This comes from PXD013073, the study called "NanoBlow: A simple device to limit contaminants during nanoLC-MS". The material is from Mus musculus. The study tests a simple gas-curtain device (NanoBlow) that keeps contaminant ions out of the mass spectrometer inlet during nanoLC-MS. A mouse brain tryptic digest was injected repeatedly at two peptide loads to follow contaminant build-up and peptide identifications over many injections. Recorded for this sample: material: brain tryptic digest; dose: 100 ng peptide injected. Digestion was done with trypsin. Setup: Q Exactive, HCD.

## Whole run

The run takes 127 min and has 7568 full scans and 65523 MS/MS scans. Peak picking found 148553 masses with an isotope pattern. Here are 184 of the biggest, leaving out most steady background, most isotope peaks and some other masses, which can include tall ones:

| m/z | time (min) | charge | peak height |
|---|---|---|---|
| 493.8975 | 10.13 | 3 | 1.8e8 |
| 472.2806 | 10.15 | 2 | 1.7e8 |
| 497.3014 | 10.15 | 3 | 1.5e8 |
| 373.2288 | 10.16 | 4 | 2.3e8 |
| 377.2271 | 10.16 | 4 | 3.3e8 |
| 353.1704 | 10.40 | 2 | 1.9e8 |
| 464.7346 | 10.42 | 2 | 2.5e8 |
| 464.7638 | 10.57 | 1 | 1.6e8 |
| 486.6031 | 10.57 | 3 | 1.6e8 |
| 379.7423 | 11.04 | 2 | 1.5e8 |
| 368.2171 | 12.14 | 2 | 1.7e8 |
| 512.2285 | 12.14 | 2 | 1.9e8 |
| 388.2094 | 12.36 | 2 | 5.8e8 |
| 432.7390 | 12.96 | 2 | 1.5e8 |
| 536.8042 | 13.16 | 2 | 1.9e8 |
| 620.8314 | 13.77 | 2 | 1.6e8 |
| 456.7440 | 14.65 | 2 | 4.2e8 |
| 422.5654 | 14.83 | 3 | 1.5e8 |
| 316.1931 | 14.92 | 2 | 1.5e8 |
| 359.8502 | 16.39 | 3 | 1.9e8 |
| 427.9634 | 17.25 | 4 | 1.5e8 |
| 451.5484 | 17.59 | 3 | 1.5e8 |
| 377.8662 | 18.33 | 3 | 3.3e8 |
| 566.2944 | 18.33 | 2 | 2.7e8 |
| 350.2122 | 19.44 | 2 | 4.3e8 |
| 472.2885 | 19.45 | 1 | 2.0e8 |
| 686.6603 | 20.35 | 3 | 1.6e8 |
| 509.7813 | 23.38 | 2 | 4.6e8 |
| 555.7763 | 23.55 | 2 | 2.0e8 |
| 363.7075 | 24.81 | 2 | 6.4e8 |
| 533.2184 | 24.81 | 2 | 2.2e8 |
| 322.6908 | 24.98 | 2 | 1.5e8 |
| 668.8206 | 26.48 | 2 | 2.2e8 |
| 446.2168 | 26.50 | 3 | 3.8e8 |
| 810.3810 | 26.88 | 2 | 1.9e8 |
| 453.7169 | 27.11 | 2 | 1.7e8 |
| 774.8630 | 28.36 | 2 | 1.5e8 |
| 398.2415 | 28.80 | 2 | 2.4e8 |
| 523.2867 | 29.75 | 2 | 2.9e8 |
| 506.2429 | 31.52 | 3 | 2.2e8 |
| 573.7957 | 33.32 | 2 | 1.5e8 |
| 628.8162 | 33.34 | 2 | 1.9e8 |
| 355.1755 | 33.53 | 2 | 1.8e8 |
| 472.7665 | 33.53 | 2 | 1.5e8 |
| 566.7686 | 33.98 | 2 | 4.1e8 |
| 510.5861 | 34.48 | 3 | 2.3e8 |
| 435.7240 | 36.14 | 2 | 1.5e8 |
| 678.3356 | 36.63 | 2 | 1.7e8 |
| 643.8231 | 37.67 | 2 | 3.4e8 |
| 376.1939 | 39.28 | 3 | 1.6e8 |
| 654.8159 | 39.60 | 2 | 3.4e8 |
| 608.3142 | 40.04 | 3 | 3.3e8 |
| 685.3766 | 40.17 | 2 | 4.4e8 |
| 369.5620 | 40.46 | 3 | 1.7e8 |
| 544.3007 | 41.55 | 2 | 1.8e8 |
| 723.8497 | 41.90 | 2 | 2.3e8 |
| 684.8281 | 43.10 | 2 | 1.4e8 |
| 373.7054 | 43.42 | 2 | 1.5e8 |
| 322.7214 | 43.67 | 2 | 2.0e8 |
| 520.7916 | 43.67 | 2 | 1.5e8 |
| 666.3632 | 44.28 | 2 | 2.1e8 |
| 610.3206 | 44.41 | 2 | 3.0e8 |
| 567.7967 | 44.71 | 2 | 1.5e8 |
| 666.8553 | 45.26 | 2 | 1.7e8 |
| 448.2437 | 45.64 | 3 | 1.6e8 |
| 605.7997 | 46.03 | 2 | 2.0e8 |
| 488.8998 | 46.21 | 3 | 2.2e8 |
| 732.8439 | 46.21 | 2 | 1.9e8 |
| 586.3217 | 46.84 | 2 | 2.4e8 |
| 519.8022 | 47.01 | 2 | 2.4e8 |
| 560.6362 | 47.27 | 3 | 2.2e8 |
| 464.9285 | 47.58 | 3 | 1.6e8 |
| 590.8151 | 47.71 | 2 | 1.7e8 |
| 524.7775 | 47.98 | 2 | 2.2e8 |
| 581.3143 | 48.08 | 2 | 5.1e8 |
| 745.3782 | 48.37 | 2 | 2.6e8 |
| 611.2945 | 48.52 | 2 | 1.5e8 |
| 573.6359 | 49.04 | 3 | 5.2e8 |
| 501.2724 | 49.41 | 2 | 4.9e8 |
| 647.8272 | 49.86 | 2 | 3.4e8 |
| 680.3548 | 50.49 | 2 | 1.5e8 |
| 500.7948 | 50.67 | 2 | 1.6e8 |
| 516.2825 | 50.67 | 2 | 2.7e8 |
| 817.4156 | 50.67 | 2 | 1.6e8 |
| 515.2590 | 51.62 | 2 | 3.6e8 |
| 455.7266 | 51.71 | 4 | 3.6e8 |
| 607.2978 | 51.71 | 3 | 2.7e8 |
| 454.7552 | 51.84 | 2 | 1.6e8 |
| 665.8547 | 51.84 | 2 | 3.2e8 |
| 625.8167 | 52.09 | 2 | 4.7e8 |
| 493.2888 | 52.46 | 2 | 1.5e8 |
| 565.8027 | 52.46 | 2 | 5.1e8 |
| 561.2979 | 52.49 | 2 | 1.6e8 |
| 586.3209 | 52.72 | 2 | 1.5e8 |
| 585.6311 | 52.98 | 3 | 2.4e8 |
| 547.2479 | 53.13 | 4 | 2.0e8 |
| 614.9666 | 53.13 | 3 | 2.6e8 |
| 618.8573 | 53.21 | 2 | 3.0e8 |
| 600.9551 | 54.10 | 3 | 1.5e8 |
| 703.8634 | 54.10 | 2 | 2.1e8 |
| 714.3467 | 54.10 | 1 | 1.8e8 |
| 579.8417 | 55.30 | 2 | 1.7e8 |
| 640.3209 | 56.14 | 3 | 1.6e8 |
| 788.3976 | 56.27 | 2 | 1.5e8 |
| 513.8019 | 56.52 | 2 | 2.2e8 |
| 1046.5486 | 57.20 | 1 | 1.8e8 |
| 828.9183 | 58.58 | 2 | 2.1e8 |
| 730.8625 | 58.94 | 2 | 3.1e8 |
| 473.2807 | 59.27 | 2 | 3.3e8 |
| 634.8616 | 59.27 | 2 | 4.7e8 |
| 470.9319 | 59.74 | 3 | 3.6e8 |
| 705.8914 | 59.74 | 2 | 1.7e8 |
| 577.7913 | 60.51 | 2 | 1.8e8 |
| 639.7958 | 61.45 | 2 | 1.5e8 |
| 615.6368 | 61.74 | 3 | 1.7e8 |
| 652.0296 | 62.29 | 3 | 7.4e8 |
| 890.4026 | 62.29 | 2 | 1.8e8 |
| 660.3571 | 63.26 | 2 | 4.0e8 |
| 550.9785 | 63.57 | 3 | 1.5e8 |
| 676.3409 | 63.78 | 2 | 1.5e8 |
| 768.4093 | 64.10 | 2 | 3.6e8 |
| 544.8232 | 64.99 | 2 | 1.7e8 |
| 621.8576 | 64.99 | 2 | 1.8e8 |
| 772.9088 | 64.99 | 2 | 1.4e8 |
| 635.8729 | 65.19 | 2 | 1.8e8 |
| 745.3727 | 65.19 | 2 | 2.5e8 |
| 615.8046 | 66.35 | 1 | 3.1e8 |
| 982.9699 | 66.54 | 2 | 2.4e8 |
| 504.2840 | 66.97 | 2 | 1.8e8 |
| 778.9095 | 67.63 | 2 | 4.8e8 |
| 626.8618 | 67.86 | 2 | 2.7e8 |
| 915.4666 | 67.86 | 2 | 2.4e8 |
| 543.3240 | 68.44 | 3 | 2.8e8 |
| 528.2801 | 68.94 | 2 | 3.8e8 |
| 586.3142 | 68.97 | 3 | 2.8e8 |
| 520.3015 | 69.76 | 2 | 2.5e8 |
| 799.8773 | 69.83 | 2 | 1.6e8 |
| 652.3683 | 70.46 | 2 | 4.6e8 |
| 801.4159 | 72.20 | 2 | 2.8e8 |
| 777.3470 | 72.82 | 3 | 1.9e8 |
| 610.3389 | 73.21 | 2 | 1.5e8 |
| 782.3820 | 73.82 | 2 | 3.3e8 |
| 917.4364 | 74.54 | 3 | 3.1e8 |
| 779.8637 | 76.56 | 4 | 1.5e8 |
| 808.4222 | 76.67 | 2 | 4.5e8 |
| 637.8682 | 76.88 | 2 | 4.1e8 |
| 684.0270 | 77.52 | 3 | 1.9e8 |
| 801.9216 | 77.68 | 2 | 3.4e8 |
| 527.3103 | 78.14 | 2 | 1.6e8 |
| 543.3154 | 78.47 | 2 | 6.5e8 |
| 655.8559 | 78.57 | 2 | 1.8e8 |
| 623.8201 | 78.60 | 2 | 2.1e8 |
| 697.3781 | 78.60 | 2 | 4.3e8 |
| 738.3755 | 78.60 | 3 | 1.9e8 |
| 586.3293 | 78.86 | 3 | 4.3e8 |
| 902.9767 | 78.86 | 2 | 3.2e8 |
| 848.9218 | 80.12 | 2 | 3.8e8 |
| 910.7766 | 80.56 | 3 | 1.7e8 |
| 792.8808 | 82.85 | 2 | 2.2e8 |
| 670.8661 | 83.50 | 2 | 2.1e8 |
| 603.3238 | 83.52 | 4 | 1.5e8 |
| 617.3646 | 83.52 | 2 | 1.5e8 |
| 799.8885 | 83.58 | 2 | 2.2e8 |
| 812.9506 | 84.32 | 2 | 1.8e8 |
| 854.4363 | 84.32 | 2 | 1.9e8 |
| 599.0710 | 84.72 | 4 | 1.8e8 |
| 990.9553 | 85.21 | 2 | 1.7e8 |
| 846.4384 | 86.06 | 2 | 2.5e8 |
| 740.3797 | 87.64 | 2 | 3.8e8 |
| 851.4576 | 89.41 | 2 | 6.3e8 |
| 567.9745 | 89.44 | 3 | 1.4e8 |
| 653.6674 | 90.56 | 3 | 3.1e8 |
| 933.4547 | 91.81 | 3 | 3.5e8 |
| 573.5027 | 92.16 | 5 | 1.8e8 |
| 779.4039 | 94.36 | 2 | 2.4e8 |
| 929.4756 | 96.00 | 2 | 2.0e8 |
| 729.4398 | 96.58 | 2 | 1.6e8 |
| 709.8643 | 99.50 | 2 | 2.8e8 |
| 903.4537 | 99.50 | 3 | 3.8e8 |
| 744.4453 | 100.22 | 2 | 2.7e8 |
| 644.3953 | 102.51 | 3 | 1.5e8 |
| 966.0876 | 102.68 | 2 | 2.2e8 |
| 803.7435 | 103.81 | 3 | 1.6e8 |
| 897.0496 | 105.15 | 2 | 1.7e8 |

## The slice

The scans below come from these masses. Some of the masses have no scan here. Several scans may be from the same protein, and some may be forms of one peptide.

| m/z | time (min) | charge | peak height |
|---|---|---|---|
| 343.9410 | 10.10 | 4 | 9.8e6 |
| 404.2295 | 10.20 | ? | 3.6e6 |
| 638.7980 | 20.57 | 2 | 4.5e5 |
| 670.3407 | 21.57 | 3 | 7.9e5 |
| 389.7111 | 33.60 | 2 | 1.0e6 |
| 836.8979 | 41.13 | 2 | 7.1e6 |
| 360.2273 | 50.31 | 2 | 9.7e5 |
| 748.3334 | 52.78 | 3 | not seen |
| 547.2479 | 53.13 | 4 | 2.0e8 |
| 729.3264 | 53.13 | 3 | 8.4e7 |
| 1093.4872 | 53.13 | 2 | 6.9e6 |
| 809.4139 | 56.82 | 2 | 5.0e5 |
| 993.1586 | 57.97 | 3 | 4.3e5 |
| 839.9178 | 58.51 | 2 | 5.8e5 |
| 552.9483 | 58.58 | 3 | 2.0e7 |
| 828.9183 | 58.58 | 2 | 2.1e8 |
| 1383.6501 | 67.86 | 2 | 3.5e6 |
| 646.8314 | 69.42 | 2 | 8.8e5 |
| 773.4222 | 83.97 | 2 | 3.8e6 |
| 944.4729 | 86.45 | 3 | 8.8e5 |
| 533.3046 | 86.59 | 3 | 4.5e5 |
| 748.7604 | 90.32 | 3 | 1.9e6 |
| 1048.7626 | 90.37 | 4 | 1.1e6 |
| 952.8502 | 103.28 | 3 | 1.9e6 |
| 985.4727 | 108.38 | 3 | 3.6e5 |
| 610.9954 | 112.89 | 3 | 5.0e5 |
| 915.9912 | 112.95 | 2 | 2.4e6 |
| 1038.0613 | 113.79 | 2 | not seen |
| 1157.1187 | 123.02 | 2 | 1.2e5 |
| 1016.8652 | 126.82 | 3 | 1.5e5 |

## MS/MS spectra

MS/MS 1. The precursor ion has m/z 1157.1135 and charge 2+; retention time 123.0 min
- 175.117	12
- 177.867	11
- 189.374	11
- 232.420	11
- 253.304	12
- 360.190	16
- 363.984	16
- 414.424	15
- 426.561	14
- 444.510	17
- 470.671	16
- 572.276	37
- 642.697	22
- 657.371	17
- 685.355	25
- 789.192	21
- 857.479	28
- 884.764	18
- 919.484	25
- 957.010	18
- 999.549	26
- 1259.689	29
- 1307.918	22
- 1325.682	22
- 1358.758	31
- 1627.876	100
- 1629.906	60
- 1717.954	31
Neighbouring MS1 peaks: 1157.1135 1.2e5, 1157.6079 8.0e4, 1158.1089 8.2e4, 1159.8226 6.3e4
ID: SEKLSPDAFIQVALQLAYYR selected as M+1
Match probability: 0.15
Not ruled out: SEKLSPDAFIQ[Deamidated]VALQLAYYR (0.10); SEKLSPDAFIQVALQ[Deamidated]LAYYR (0.05); RHLQNLHWKISVEFEGYR selected as M+1 (0.05)
Fragment ions, taking the likeliest candidate:
175.117,y1
572.276,y4
685.355,y5
919.484,y16-NH3^2
1627.876,b15

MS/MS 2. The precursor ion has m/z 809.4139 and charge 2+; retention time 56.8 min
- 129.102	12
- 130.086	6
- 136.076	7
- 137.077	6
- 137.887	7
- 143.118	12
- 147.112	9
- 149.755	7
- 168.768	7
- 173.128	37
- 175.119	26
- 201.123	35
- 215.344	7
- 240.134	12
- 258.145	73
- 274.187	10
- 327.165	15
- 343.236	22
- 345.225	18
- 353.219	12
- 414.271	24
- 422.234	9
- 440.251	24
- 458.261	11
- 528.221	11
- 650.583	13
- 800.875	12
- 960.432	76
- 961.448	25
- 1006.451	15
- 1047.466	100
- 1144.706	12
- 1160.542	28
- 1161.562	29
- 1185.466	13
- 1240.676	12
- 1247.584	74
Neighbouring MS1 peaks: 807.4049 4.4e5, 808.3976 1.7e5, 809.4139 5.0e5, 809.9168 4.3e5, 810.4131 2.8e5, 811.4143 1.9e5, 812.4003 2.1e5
ID: SLGLSLSGGEQEDAVR
Match probability: 0.99
Fragment ions:
173.128,a2
175.119,y1
201.123,b2
240.134,b3-H2O
258.145,b3
274.187,y2
345.225,y3
353.219,b4-H2O
440.251,b5-H2O
458.261,b5
960.432,y9
1047.466,y10
1160.542,y11
1247.584,y12

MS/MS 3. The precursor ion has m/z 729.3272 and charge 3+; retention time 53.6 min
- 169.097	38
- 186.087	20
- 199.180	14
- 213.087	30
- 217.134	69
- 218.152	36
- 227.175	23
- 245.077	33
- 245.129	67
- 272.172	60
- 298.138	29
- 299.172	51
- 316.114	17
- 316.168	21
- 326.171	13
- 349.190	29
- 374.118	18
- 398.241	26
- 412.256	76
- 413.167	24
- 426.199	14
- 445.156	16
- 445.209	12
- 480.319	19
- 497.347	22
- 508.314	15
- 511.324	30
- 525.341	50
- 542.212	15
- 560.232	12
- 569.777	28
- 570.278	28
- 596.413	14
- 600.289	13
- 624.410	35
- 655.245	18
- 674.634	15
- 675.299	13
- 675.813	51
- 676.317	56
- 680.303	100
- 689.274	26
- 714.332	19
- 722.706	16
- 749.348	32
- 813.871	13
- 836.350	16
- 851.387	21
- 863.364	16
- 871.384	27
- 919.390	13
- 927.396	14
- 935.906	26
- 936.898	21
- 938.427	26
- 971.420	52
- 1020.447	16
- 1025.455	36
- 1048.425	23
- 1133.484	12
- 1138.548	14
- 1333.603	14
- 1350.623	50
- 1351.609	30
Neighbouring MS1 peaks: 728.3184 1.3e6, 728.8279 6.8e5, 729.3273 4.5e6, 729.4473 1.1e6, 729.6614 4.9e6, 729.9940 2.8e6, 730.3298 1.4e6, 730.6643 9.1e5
ID: FPAEDEFPDLSSHNNHMAK
Match probability: 0.99
Fragment ions:
169.097,int. PA
213.087,int. PD
217.134,a2
218.152,y2
245.077,int. ED
245.129,b2
298.138,int. PAE
316.114,int. AED
316.168,b3
326.171,int. PDL
349.190,y3
374.118,int. EDE
413.167,int. PAED
426.199,y7^2
445.156,int. AEDE
445.209,b4
542.212,int. PAEDE
560.232,b5
569.777,y10^2
570.278,y10^2 iso1
600.289,y5
675.813,y12^2
676.317,y12^2 iso1
680.303,y18^3
689.274,b6
714.332,y6
749.348,y13^2
813.871,y14^2
836.350,b7
851.387,y7
871.384,y15^2
919.390,b16^2
927.396,y16-NH3^2
935.906,y16^2
938.427,y8
971.420,y17^2
1020.447,b18^2
1025.455,y9
1048.425,b9
1138.548,y10
1333.603,y12-NH3
1350.623,y12

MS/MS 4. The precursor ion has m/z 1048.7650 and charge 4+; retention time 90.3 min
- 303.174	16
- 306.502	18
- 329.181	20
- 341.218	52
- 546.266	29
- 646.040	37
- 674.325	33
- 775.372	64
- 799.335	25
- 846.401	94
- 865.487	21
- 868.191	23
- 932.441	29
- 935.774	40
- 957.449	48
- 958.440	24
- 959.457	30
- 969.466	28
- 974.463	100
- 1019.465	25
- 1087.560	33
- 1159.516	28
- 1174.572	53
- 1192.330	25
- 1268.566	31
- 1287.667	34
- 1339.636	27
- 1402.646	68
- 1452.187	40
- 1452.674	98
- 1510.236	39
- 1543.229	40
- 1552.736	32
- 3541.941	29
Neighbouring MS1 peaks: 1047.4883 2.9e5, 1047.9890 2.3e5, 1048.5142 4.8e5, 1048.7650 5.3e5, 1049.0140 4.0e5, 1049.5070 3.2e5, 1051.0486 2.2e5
ID: LNLFTTDEEEEHAALSRPEELSYEVISIQATQDQQR selected as M+2
Match probability: 0.90
Fragment ions:
303.174,y2
329.181,int. SIQ
341.218,b3
546.266,y4
674.325,y5
775.372,y6
846.401,y7
957.449,y8-NH3
974.463,y8
1087.560,y9
1174.572,y10
1287.667,y11
1402.646,b24^2
1452.187,b25^2
1543.229,b27-H2O^2

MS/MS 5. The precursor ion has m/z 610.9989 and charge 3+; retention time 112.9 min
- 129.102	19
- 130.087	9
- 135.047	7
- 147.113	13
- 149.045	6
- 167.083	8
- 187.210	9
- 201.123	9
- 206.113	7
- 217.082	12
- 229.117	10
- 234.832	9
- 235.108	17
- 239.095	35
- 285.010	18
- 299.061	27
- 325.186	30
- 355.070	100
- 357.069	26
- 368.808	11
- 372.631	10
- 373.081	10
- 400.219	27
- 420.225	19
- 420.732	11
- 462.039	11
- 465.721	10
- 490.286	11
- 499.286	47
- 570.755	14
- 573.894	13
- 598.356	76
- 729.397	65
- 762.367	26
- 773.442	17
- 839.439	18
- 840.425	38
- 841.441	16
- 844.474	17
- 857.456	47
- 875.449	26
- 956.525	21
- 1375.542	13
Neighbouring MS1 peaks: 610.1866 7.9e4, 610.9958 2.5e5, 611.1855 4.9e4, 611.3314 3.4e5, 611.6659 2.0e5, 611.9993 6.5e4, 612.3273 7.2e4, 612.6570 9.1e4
ID: LGFSEVELVQMVVD[Dehydrated]GVK
Match probability: 0.85
Fragment ions:
129.102,y1-H2O
130.087,y1-NH3
147.113,y1
201.123,int. EV-CO
217.082,int. SE
229.117,int. EV
235.108,int. FS
400.219,y4
420.225,y8-H2O^2
499.286,y5
598.356,y6
729.397,y7
762.367,b7
839.439,y8-H2O
840.425,y8-NH3
857.456,y8
875.449,b8
956.525,y9

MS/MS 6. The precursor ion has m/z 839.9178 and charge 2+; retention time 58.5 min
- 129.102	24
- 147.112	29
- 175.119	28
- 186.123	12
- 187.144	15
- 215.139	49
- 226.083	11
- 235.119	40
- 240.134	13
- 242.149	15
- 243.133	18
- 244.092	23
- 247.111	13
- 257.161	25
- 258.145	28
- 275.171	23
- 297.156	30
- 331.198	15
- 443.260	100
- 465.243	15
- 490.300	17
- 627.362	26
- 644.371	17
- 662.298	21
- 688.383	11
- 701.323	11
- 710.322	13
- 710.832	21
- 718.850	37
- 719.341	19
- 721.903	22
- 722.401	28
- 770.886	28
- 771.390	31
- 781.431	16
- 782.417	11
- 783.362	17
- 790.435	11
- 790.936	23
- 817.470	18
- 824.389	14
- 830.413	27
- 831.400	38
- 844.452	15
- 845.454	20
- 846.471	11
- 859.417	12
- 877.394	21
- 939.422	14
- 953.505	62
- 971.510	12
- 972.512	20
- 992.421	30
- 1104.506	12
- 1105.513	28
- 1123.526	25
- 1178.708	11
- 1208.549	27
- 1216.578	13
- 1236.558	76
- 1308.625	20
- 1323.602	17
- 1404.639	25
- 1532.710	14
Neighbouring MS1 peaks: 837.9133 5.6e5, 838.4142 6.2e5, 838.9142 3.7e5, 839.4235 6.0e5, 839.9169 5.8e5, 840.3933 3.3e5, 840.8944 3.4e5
ID: LEQGQAIDDLMPAQK + a sodium ion in place of a proton (+21.982 Da) (site open)
Match probability: 0.90
Fragment ions:
129.102,y1-H2O
147.112,y1
215.139,a2
243.133,b2
257.161,y2-H2O
258.145,y2-NH3
275.171,y2
297.156,int. PAQ
443.260,y4
710.322,y13-NH3^2
718.850,y13^2
783.362,y14^2
824.389,y7
831.400,parent-NH3^2
939.422,y8
992.421,b9
1105.513,b10
1123.526,y10
1208.549,a11
1236.558,b11
1308.625,y12
1404.639,b13
1532.710,b14

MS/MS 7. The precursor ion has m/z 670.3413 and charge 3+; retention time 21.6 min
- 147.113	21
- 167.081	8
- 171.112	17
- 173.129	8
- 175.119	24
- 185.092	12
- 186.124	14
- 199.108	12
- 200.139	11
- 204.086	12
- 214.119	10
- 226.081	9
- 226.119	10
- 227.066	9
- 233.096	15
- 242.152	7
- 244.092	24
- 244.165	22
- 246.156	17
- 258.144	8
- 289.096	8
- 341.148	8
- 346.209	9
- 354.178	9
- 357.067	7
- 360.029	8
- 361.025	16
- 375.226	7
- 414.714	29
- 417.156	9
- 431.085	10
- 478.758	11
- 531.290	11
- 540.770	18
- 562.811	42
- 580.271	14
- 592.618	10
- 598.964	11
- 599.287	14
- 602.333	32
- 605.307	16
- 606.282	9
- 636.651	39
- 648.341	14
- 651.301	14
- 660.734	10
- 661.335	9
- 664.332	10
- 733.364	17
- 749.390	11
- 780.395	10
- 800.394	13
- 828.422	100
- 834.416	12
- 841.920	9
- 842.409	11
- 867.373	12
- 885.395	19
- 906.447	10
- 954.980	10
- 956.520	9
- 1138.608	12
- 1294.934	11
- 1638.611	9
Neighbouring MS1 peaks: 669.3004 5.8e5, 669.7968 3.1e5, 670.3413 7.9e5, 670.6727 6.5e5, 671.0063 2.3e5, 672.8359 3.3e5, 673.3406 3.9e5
ID: TPQDAEKDPAKPEQVEAR
Match probability: 0.90
Fragment ions:
171.112,a2
175.119,y1
199.108,b2
246.156,y2
341.148,int. PQD
414.714,y7^2
478.758,y8^2
562.811,y10^2
602.333,y5
636.651,y17^3
664.332,parent-H2O^3
828.422,y7
841.920,y15^2
867.373,b8-H2O
885.395,b8
956.520,y8
Further peaks fit a co-eluting peptide: EMDQTMAANAQK, 2+, precursor 669.30. Ions: y1 147.113, y3 346.209, y5 531.290, y7 733.364, y8 834.416

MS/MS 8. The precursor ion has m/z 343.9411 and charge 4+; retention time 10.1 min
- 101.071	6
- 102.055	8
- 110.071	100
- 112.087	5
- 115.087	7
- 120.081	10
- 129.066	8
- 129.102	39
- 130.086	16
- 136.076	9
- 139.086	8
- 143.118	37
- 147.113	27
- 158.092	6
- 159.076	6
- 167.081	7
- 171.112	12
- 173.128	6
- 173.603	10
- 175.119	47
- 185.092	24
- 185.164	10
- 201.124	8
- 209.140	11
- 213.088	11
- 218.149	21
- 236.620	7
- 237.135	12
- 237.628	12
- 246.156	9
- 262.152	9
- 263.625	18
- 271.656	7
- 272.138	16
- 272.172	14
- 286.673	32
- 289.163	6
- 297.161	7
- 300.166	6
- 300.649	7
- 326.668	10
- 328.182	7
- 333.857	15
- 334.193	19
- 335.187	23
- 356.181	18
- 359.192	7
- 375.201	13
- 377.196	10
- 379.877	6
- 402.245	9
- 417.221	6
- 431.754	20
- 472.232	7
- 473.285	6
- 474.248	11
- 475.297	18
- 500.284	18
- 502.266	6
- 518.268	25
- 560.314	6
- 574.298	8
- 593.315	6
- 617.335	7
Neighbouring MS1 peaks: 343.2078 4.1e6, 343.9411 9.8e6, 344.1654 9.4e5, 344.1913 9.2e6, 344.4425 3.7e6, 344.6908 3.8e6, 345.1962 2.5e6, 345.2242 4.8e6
ID: HVHHLRPPHSR
Match probability: 0.99
Fragment ions:
110.071,immonium H
112.087,immonium R-NH3
158.092,y1-NH3
175.119,y1
209.140,a2
237.135,b2
262.152,y2
297.161,y5^2
333.857,y8^3
334.193,y8^3 iso1
356.181,b3-H2O
431.754,y7^2
500.284,y8^2
593.315,y5

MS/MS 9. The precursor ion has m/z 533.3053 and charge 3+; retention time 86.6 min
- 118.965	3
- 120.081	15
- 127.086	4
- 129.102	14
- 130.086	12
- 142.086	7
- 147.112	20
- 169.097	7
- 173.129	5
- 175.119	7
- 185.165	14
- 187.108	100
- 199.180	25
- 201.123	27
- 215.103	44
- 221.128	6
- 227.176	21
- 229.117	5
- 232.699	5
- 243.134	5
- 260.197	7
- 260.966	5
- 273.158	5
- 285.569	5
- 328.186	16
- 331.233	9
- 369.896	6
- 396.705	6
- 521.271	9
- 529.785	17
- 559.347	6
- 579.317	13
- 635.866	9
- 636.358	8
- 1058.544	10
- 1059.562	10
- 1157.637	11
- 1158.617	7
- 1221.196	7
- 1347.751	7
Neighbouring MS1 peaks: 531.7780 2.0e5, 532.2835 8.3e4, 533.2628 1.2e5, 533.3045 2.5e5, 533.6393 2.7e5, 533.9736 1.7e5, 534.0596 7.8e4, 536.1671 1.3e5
ID: DVLLVTFNHLDAIK
Match probability: 0.99
Fragment ions:
120.081,immonium F
129.102,y1-H2O
130.086,y1-NH3
147.112,y1
173.129,int. VT-CO
187.108,a2
199.180,int. LL-CO
201.123,int. VT
215.103,b2
227.176,int. LL
229.117,int. LD
260.197,y2
328.186,b3
331.233,y3
521.271,y9-NH3^2
529.785,y9^2
559.347,y5
579.317,y10^2
635.866,y11^2
1058.544,y9
1157.637,y10

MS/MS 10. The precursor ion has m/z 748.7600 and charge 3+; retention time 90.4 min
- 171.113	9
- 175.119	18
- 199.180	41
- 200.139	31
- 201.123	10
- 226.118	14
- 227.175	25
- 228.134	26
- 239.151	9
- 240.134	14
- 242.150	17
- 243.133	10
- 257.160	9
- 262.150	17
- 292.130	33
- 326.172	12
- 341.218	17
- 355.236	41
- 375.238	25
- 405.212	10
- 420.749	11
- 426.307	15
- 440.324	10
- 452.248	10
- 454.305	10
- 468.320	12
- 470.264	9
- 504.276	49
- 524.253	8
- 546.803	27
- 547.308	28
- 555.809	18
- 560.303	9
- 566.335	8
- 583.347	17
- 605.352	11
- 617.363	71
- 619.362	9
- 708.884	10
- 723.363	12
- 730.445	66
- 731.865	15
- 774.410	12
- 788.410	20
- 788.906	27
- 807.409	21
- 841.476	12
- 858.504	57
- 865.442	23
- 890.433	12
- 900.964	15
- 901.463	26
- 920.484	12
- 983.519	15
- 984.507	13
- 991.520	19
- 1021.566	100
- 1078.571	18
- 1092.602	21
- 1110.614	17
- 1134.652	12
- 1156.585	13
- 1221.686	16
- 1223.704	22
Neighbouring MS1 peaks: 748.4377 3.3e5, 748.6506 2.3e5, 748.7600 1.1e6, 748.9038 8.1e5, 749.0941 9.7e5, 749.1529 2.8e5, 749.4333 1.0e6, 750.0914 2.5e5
ID: LLQKPLDSQSIYQLIEISR
Match probability: 0.99
Fragment ions:
175.119,y1
199.180,a2
201.123,int. SI
227.175,b2
242.150,int. LQ
243.133,int. IE
257.160,int. QK
262.150,y2
292.130,int. YQ
326.172,int. PLD
355.236,b3
375.238,y3
405.212,int. IYQ
420.749,y7-H2O^2
504.276,y4
546.803,b10-H2O^2
547.308,b10-H2O^2 iso1
555.809,b10^2
617.363,y5
730.445,y6
841.476,y7-NH3
858.504,y7
1021.566,y8
1092.602,b10-H2O
1110.614,b10
1134.652,y9
1221.686,y10
1223.704,b11

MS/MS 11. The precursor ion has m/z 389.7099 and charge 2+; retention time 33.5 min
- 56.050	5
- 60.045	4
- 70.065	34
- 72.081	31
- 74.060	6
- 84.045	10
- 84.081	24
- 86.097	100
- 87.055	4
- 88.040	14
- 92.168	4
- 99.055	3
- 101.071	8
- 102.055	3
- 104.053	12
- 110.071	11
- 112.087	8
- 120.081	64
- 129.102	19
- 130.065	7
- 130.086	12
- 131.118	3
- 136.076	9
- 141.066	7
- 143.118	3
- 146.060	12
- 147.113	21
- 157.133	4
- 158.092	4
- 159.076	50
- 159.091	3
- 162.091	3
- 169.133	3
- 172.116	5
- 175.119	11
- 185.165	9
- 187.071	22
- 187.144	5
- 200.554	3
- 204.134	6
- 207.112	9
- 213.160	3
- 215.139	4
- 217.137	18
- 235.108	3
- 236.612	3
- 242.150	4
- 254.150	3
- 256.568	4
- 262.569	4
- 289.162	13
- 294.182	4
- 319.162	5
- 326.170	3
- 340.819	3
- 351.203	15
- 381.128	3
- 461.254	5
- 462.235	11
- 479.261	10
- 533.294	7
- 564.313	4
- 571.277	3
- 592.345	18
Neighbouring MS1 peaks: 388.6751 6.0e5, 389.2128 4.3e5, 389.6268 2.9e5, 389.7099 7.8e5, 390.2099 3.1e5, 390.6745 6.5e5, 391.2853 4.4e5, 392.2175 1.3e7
ID: DALQGFK
Match probability: 0.99
Fragment ions:
84.045,immonium Q-NH3
84.081,immonium K-NH3
86.097,immonium L/I
88.040,a1
101.071,immonium Q
120.081,immonium F
129.102,y1-H2O
130.086,y1-NH3
147.113,y1
159.076,a2
187.071,b2
242.150,int. LQ
294.182,y2
351.203,y3
461.254,y4-H2O
462.235,y4-NH3
479.261,y4
592.345,y5

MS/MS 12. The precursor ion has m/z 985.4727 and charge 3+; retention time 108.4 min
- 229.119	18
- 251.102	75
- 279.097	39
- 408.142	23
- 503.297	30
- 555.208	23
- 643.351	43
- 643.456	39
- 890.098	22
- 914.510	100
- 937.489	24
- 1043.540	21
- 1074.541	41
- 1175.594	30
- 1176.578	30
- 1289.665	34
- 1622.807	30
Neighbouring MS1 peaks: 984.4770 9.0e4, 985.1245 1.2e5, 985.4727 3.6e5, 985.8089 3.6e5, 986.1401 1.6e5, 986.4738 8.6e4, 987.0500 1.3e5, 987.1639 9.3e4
ID: N[Deamidated]YEFMWNPHLGYILTC[Carbamidomethyl]PSNLGTGLR
Match probability: 0.90
Fragment ions:
251.102,a2
279.097,b2
408.142,b3
503.297,y5
555.208,b4
914.510,y9
1074.541,y10
1175.594,y11

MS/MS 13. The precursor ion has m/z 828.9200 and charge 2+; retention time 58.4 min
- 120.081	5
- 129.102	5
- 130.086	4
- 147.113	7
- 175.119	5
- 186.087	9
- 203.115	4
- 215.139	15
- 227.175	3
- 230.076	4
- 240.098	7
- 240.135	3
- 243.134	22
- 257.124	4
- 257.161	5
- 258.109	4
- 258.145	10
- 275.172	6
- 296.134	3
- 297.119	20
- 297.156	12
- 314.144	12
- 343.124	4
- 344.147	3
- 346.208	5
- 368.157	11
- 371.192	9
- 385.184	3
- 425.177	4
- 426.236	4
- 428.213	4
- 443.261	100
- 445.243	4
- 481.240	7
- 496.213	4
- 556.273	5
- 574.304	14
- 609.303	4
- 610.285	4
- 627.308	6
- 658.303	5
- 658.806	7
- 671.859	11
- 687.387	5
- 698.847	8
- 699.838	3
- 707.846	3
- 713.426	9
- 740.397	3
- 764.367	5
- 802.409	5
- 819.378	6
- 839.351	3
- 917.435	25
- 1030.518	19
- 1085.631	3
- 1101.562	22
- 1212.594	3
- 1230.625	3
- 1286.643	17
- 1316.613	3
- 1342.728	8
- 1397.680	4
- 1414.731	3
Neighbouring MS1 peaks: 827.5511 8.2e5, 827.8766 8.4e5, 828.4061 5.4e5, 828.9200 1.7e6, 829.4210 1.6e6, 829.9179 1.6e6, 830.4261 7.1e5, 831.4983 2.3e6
Relative to scan 6, the neutral mass is about 22.00 Da lighter. Recurring here: that scan's b2, y1, y2 and y4. Moved by the same mass, divided by the ion's charge: scan 6's y7 to 802.409, y8 to 917.435, y12 to 1286.643, y13^2 to 707.846.
ID: LEQGQAIDDLMPAQK
Match probability: 0.99
Fragment ions:
129.102,y1-H2O
130.086,y1-NH3
147.113,y1
186.087,int. QG
215.139,a2
240.098,int. EQ-H2O
243.134,b2
257.124,int. GQA
257.161,y2-H2O
258.109,int. EQ
258.145,y2-NH3
275.172,y2
297.156,int. PAQ
314.144,int. QGQ
344.147,int. IDD
346.208,y3
371.192,b3
385.184,int. QGQA
426.236,y4-NH3
428.213,b4
443.261,y4
556.273,b5
574.304,y5
609.303,b6-H2O
610.285,b6-NH3
627.308,b6
687.387,y6
698.847,y13-H2O^2
707.846,y13^2
740.397,b7
802.409,y7
917.435,y8
1030.518,y9
1101.562,y10
1212.594,y11-NH3
1286.643,y12
1397.680,y13-NH3

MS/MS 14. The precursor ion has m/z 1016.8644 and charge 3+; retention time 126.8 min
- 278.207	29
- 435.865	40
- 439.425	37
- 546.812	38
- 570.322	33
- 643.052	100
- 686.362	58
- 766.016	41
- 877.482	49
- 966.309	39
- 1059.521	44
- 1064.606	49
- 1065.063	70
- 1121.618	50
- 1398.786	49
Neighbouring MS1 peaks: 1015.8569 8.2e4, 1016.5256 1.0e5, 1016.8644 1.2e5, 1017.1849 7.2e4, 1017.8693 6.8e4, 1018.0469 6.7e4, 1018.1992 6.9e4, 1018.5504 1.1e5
ID: ISSC[Carbamidomethyl]MEVLDLFLN[Deamidated]QPHAVLSSFVLAEK
Match probability: 0.20
Not ruled out: ISSC[Carbamidomethyl]MEVLDLFLNQ[Deamidated]PHAVLSSFVLAEK (0.10)
Fragment ions, taking the likeliest candidate:
546.812,y10^2
877.482,y16^2
1065.063,y19^2
1121.618,y20^2

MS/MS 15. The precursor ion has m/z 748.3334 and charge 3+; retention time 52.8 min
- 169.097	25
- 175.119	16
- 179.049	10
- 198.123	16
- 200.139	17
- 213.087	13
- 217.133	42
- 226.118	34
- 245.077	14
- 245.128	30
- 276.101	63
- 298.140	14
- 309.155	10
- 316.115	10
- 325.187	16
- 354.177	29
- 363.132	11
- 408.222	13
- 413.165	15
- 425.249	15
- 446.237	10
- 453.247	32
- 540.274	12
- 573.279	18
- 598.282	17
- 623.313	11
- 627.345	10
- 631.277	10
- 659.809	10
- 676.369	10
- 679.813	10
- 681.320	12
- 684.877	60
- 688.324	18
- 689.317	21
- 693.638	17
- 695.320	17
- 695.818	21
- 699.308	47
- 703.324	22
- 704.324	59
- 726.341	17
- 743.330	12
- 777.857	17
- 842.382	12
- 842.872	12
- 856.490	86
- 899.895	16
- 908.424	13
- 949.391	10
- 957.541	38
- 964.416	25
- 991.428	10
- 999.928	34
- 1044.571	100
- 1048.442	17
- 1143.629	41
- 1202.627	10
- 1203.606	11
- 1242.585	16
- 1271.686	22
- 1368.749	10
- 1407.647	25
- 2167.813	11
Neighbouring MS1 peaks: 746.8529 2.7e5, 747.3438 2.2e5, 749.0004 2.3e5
ID: FPAEDEFPDLSSH[Carbamidomethyl]NNHMAK
Match probability: 0.20
Not ruled out: FPAEDEFPDLSSHNNH[Carbamidomethyl]MAK (0.20)
Fragment ions, taking the likeliest candidate:
200.139,y2-H2O
217.133,a2
245.128,b2
298.140,int. PAE
316.115,int. AED
413.165,int. PAED
598.282,y10^2
695.320,y12-H2O^2
695.818,y12-NH3^2
699.308,y18^3
704.324,y12^2
777.857,y13^2
842.382,y14^2
899.895,y15^2
908.424,y7
964.416,y16^2
991.428,y17-NH3^2
999.928,y17^2
1048.442,b9
1407.647,y12

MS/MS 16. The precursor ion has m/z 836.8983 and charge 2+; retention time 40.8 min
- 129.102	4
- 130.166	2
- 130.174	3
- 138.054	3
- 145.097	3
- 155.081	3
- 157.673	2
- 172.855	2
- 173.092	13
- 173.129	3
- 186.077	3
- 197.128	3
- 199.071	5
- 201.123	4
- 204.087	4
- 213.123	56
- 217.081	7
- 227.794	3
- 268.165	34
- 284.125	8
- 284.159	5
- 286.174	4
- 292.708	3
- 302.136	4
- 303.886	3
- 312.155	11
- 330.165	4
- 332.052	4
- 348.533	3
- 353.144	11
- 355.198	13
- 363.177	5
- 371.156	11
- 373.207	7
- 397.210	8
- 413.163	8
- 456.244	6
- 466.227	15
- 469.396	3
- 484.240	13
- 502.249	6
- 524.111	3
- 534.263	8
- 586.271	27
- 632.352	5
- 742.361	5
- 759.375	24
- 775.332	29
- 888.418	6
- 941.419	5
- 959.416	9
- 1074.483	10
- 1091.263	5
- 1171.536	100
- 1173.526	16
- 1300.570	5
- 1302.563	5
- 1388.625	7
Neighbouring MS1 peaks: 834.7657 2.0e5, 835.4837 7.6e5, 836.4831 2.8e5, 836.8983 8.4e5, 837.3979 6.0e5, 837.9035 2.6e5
ID: ATLSEPGEEPQHPSPP
Match probability: 0.99
Fragment ions:
145.097,a2
155.081,b2-H2O
173.092,b2
173.129,int. LS-CO
199.071,int. SE-H2O
201.123,int. LS
213.123,y2
217.081,int. SE
268.165,b3-H2O
284.125,int. EPG
286.174,b3
312.155,int. LSE-H2O
330.165,int. LSE
355.198,b4-H2O
363.177,int. PQH
371.156,int. SEPG
373.207,b4
397.210,y4
413.163,int. EPGE
484.240,b5-H2O
502.249,b5
534.263,y5
586.271,y11^2
759.375,y7
888.418,y8
1074.483,y10
1171.536,y11
1300.570,y12

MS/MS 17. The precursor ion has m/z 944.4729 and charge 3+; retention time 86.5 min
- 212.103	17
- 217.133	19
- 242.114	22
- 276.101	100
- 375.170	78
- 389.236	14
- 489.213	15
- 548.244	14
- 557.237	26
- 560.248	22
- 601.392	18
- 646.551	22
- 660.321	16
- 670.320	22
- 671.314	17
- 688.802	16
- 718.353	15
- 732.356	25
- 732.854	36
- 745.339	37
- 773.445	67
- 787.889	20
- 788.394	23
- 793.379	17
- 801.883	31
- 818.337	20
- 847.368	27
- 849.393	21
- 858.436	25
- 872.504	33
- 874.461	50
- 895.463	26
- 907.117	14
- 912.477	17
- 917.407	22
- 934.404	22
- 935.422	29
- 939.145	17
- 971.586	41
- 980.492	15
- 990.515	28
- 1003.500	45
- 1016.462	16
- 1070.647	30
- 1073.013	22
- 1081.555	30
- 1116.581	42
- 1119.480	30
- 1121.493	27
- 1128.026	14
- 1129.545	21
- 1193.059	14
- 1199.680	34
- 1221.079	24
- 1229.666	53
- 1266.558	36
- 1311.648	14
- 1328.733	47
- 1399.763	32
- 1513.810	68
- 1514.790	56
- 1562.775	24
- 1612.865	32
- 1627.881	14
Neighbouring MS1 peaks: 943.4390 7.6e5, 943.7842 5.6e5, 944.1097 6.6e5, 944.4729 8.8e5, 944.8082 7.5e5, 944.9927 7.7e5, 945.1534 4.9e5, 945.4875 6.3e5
ID: LPGTWDPATHQGGNGILLEGELVDVSR
Match probability: 0.90
Fragment ions:
670.320,b6
745.339,b15^2
793.379,b16-NH3^2
801.883,b16^2
858.436,b17^2
874.461,y8
1003.500,y9
1081.555,y21^2
1116.581,y10
1229.666,y11
1399.763,y13
1513.810,y14
Further peaks fit a co-eluting peptide: M[Oxidation]QVNAEEVVVGDLVEIK, 2+, precursor 944.50. Ions: b2 276.101, b3 375.170, y3 389.236, b4 489.213, b5 560.248, y5 601.392, y8 872.504, b9 1016.462, y11 1199.680, y15 1612.865

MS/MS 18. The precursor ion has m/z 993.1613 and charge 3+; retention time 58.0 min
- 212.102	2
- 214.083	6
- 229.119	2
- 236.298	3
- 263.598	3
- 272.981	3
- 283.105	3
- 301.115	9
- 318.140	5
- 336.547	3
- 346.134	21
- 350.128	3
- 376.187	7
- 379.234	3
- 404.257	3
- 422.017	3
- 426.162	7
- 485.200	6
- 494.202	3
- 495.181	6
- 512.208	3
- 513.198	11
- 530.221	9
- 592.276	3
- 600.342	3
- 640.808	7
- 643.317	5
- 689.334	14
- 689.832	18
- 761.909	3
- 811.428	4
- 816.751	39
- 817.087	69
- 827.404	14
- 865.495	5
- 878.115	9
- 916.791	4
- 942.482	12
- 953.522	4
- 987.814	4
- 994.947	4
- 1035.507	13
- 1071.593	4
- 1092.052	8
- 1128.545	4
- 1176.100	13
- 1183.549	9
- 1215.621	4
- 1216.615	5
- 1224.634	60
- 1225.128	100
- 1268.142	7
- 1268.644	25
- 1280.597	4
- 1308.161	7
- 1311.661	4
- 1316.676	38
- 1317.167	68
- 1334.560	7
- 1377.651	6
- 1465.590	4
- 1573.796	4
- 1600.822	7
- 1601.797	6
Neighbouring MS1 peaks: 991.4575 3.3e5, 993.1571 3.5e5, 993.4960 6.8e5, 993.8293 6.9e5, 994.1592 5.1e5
ID: SSGNPSPPALGEGPRPVPPPC[Carbamidomethyl]VPSGGGAPER
Match probability: 0.90
Fragment ions:
214.083,b3-H2O
318.140,a4
346.134,b4
379.234,int. PPAL
426.162,b5-NH3
512.208,b6-H2O
513.198,b6-NH3
530.221,b6
592.276,y12^2
640.808,y13^2
643.317,y7
689.334,y14^2
689.832,y14^2 iso1
827.404,y9
942.482,y19^2
1035.507,y21^2
1092.052,y22^2
1176.100,y24^2
1183.549,y12
1215.621,y25-H2O^2
1224.634,y25^2
1225.128,y25^2 iso1
1268.142,y26^2
1280.597,y13
1308.161,y27-NH3^2
1316.676,y27^2
1317.167,y27^2 iso1
1377.651,y14
1573.796,y16
1600.822,b17

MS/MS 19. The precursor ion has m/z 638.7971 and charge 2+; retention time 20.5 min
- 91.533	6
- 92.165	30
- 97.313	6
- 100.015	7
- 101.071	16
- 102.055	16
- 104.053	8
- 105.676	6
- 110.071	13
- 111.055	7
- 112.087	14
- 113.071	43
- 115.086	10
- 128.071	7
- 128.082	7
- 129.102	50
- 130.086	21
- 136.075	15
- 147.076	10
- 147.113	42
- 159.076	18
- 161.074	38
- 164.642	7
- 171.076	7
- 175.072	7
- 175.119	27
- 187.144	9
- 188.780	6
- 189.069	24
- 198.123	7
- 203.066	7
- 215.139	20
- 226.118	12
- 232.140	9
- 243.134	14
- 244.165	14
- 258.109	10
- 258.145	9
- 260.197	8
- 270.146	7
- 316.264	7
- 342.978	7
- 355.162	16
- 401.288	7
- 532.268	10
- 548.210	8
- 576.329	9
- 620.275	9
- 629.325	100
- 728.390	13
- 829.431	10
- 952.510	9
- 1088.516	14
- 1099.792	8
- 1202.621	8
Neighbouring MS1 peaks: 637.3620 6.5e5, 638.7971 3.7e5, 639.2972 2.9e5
ID: GMGDSTVPEQQK
Match probability: 0.99
Fragment ions:
101.071,immonium Q
102.055,immonium E
104.053,immonium M
129.102,y1-H2O
130.086,y1-NH3
147.113,y1
161.074,a2
189.069,b2
258.145,y2-NH3
355.162,int. PEQ
532.268,y4
629.325,y5
728.390,y6
829.431,y7
1088.516,y10

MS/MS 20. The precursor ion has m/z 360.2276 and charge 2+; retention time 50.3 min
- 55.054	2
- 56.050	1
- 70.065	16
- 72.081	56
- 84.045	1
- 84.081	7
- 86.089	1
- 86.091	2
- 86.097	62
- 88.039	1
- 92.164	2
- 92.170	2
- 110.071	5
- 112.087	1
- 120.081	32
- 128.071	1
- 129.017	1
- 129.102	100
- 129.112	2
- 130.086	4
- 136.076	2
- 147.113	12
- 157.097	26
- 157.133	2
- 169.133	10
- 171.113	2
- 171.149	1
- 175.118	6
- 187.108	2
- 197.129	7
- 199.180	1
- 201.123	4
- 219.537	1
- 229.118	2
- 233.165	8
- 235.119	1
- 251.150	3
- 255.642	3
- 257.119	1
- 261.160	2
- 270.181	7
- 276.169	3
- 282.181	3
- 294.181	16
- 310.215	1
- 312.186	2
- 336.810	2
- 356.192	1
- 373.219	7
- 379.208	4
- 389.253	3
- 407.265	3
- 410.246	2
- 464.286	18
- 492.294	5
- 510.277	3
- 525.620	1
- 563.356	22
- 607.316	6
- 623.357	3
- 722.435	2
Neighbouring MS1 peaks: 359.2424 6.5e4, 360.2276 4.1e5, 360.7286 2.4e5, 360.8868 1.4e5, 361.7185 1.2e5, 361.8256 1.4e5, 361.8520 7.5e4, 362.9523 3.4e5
ID: GVVGLFK
Match probability: 0.98
Fragment ions:
72.081,immonium V
84.081,immonium K-NH3
86.097,immonium L/I
120.081,immonium F
129.102,a2
130.086,y1-NH3
147.113,y1
157.097,b2
171.113,int. GL
233.165,int. LF-CO
261.160,int. LF
270.181,int. VGL
276.169,y2-H2O
282.181,y5^2
294.181,y2
389.253,y3-H2O
407.265,y3
464.286,y4
563.356,y5

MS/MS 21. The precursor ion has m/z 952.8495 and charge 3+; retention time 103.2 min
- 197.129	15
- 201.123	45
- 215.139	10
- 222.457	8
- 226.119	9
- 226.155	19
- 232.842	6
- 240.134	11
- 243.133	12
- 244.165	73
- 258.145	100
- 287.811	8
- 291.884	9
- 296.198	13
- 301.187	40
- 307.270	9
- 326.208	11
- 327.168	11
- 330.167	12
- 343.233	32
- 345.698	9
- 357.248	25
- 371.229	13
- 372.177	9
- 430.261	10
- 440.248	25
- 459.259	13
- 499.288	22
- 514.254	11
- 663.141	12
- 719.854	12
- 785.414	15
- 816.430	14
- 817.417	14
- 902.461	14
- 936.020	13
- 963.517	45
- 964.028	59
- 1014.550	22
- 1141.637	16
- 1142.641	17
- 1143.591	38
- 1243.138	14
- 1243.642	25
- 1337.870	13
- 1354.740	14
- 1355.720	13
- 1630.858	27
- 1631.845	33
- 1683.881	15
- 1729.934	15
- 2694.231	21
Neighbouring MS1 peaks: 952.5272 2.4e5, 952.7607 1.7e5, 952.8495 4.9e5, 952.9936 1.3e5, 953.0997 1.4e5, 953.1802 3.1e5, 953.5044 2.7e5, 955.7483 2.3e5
ID: SLGLSLEETPVVFEN[Deamidated]VSFHQATILPK
Match probability: 0.85
Fragment ions:
197.129,int. PV
201.123,b2
215.139,int. TI
226.155,y2-H2O
240.134,b3-H2O
243.133,int. LE
244.165,y2
258.145,b3
296.198,int. PVV
330.167,int. SLE
343.233,a4
357.248,y3
371.229,b4
372.177,int. LEE
440.248,b5-H2O
816.430,y14^2
964.028,y17^2
1014.550,y18^2
1141.637,y10
1142.641,y10 iso1
1143.591,y20^2
1243.642,y22^2
1354.740,b13-H2O
1355.720,y12
1631.845,y14

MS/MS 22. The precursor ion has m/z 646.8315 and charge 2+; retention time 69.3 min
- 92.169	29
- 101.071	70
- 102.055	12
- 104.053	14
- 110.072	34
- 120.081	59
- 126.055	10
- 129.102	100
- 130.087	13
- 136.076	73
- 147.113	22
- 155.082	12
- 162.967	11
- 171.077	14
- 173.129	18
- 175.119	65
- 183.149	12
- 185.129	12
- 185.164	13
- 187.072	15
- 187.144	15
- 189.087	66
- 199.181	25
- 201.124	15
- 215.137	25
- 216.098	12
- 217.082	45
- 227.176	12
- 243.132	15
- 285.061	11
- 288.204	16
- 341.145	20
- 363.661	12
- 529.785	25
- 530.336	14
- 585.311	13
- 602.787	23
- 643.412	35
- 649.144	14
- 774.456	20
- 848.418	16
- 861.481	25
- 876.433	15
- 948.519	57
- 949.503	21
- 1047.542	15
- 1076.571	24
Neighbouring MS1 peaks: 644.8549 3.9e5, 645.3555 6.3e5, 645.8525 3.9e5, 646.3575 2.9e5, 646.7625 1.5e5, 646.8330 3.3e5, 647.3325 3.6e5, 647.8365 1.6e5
ID: SEQSSMLELLR
Match probability: 0.99
Fragment ions:
101.071,immonium Q
102.055,immonium E
104.053,immonium M
175.119,y1
189.087,a2
217.082,b2
288.204,y2
529.785,y9-H2O^2
530.336,y4
643.412,y5
774.456,y6
861.481,y7
948.519,y8
1076.571,y9

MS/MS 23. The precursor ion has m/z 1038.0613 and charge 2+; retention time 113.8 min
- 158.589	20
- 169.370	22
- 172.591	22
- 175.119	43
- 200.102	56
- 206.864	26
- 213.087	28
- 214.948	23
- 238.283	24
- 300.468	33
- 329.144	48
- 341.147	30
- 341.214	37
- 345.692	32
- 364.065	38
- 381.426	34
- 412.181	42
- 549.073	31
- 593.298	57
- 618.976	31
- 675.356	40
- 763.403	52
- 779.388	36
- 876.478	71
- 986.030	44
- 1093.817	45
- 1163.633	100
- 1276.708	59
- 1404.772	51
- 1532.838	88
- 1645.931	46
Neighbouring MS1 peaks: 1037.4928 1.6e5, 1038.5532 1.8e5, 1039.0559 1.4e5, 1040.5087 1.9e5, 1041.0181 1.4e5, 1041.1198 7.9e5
ID: AQETLQQLTSVLGLMESVK
Match probability: 0.99
Fragment ions:
200.102,b2
329.144,b3
412.181,b4-H2O
593.298,y5
763.403,y7
876.478,y8
1163.633,y11
1276.708,y12
1404.772,y13
1532.838,y14
1645.931,y15

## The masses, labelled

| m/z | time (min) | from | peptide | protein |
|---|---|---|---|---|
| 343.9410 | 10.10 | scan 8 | HVHHLRPPHSR | Bcan |
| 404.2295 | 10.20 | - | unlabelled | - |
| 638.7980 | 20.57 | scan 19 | GMGDSTVPEQQK | Crat |
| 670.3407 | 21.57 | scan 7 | TPQDAEKDPAKPEQVEAR | Plin3 |
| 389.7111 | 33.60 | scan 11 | DALQGFK | Snrpa (or a close relative) |
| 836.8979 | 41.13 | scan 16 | ATLSEPGEEPQHPSPP | Ppp1r1b |
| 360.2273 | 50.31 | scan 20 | GVVGLFK | Sbf1 (or a close relative) |
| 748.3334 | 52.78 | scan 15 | FPAEDEFPDLSSH[Carbamidomethyl]NNHMAK (only a guess) | Ckb, if the peptide is right |
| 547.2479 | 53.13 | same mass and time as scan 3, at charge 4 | FPAEDEFPDLSSHNNHMAK | Ckb |
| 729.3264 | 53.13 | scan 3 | FPAEDEFPDLSSHNNHMAK | Ckb |
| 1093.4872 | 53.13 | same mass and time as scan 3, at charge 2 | FPAEDEFPDLSSHNNHMAK | Ckb |
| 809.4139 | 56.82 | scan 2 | SLGLSLSGGEQEDAVR | Nagk |
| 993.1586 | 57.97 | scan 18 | SSGNPSPPALGEGPRPVPPPC[Carbamidomethyl]VPSGGGAPER | Ttc9 |
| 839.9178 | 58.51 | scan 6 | LEQGQAIDDLMPAQK, carrying a sodium ion in place of a proton (+21.982 Da) at an undetermined site | Ckb |
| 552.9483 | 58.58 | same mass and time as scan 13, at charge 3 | LEQGQAIDDLMPAQK | Ckb |
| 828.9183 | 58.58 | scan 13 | LEQGQAIDDLMPAQK | Ckb |
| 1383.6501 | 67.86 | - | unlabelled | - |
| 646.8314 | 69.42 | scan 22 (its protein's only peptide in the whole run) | SEQSSMLELLR | Vps53 (rests on one peptide) |
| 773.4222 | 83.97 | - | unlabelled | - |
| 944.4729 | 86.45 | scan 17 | LPGTWDPATHQGGNGILLEGELVDVSR | Arpin |
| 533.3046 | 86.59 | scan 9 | DVLLVTFNHLDAIK | Oscp1 |
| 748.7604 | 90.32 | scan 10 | LLQKPLDSQSIYQLIEISR | Scg2 |
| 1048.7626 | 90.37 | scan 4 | LNLFTTDEEEEHAALSRPEELSYEVISIQATQDQQR selected as M+2 | Oscp1 |
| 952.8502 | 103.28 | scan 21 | SLGLSLEETPVVFEN[Deamidated]VSFHQATILPK | Fasn |
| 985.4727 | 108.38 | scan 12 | N[Deamidated]YEFMWNPHLGYILTC[Carbamidomethyl]PSNLGTGLR | Ckb |
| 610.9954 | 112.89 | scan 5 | LGFSEVELVQMVVD[Dehydrated]GVK | Ckb |
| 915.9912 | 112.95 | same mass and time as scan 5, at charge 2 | LGFSEVELVQMVVD[Dehydrated]GVK | Ckb |
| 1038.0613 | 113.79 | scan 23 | AQETLQQLTSVLGLMESVK | Plin3 |
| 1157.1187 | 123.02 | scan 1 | SEKLSPDAFIQVALQLAYYR selected as M+1 (only a guess) | Crat, if the peptide is right |
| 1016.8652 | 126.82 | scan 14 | ISSC[Carbamidomethyl]MEVLDLFLN[Deamidated]QPHAVLSSFVLAEK (only a guess) | Fasn, if the peptide is right |

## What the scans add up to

- Scans 3, 5, 6, 12 and 13: 4 peptides of Creatine kinase B-type (Ckb, Q04447). These scans cover residues 14-32, 268-292, 342-358 and 367-381 of its 381 residues. Scan 15 may belong here too.
- Scans 4 and 9: 2 peptides of Protein OSCP1 (Oscp1, Q8BHW2). These scans cover residues 110-123 and 310-345 of its 379 residues.
- Scans 7 and 23: 2 peptides of Perilipin-3 (Plin3, Q9DBG5). These scans cover residues 269-287 and 312-329 of its 437 residues.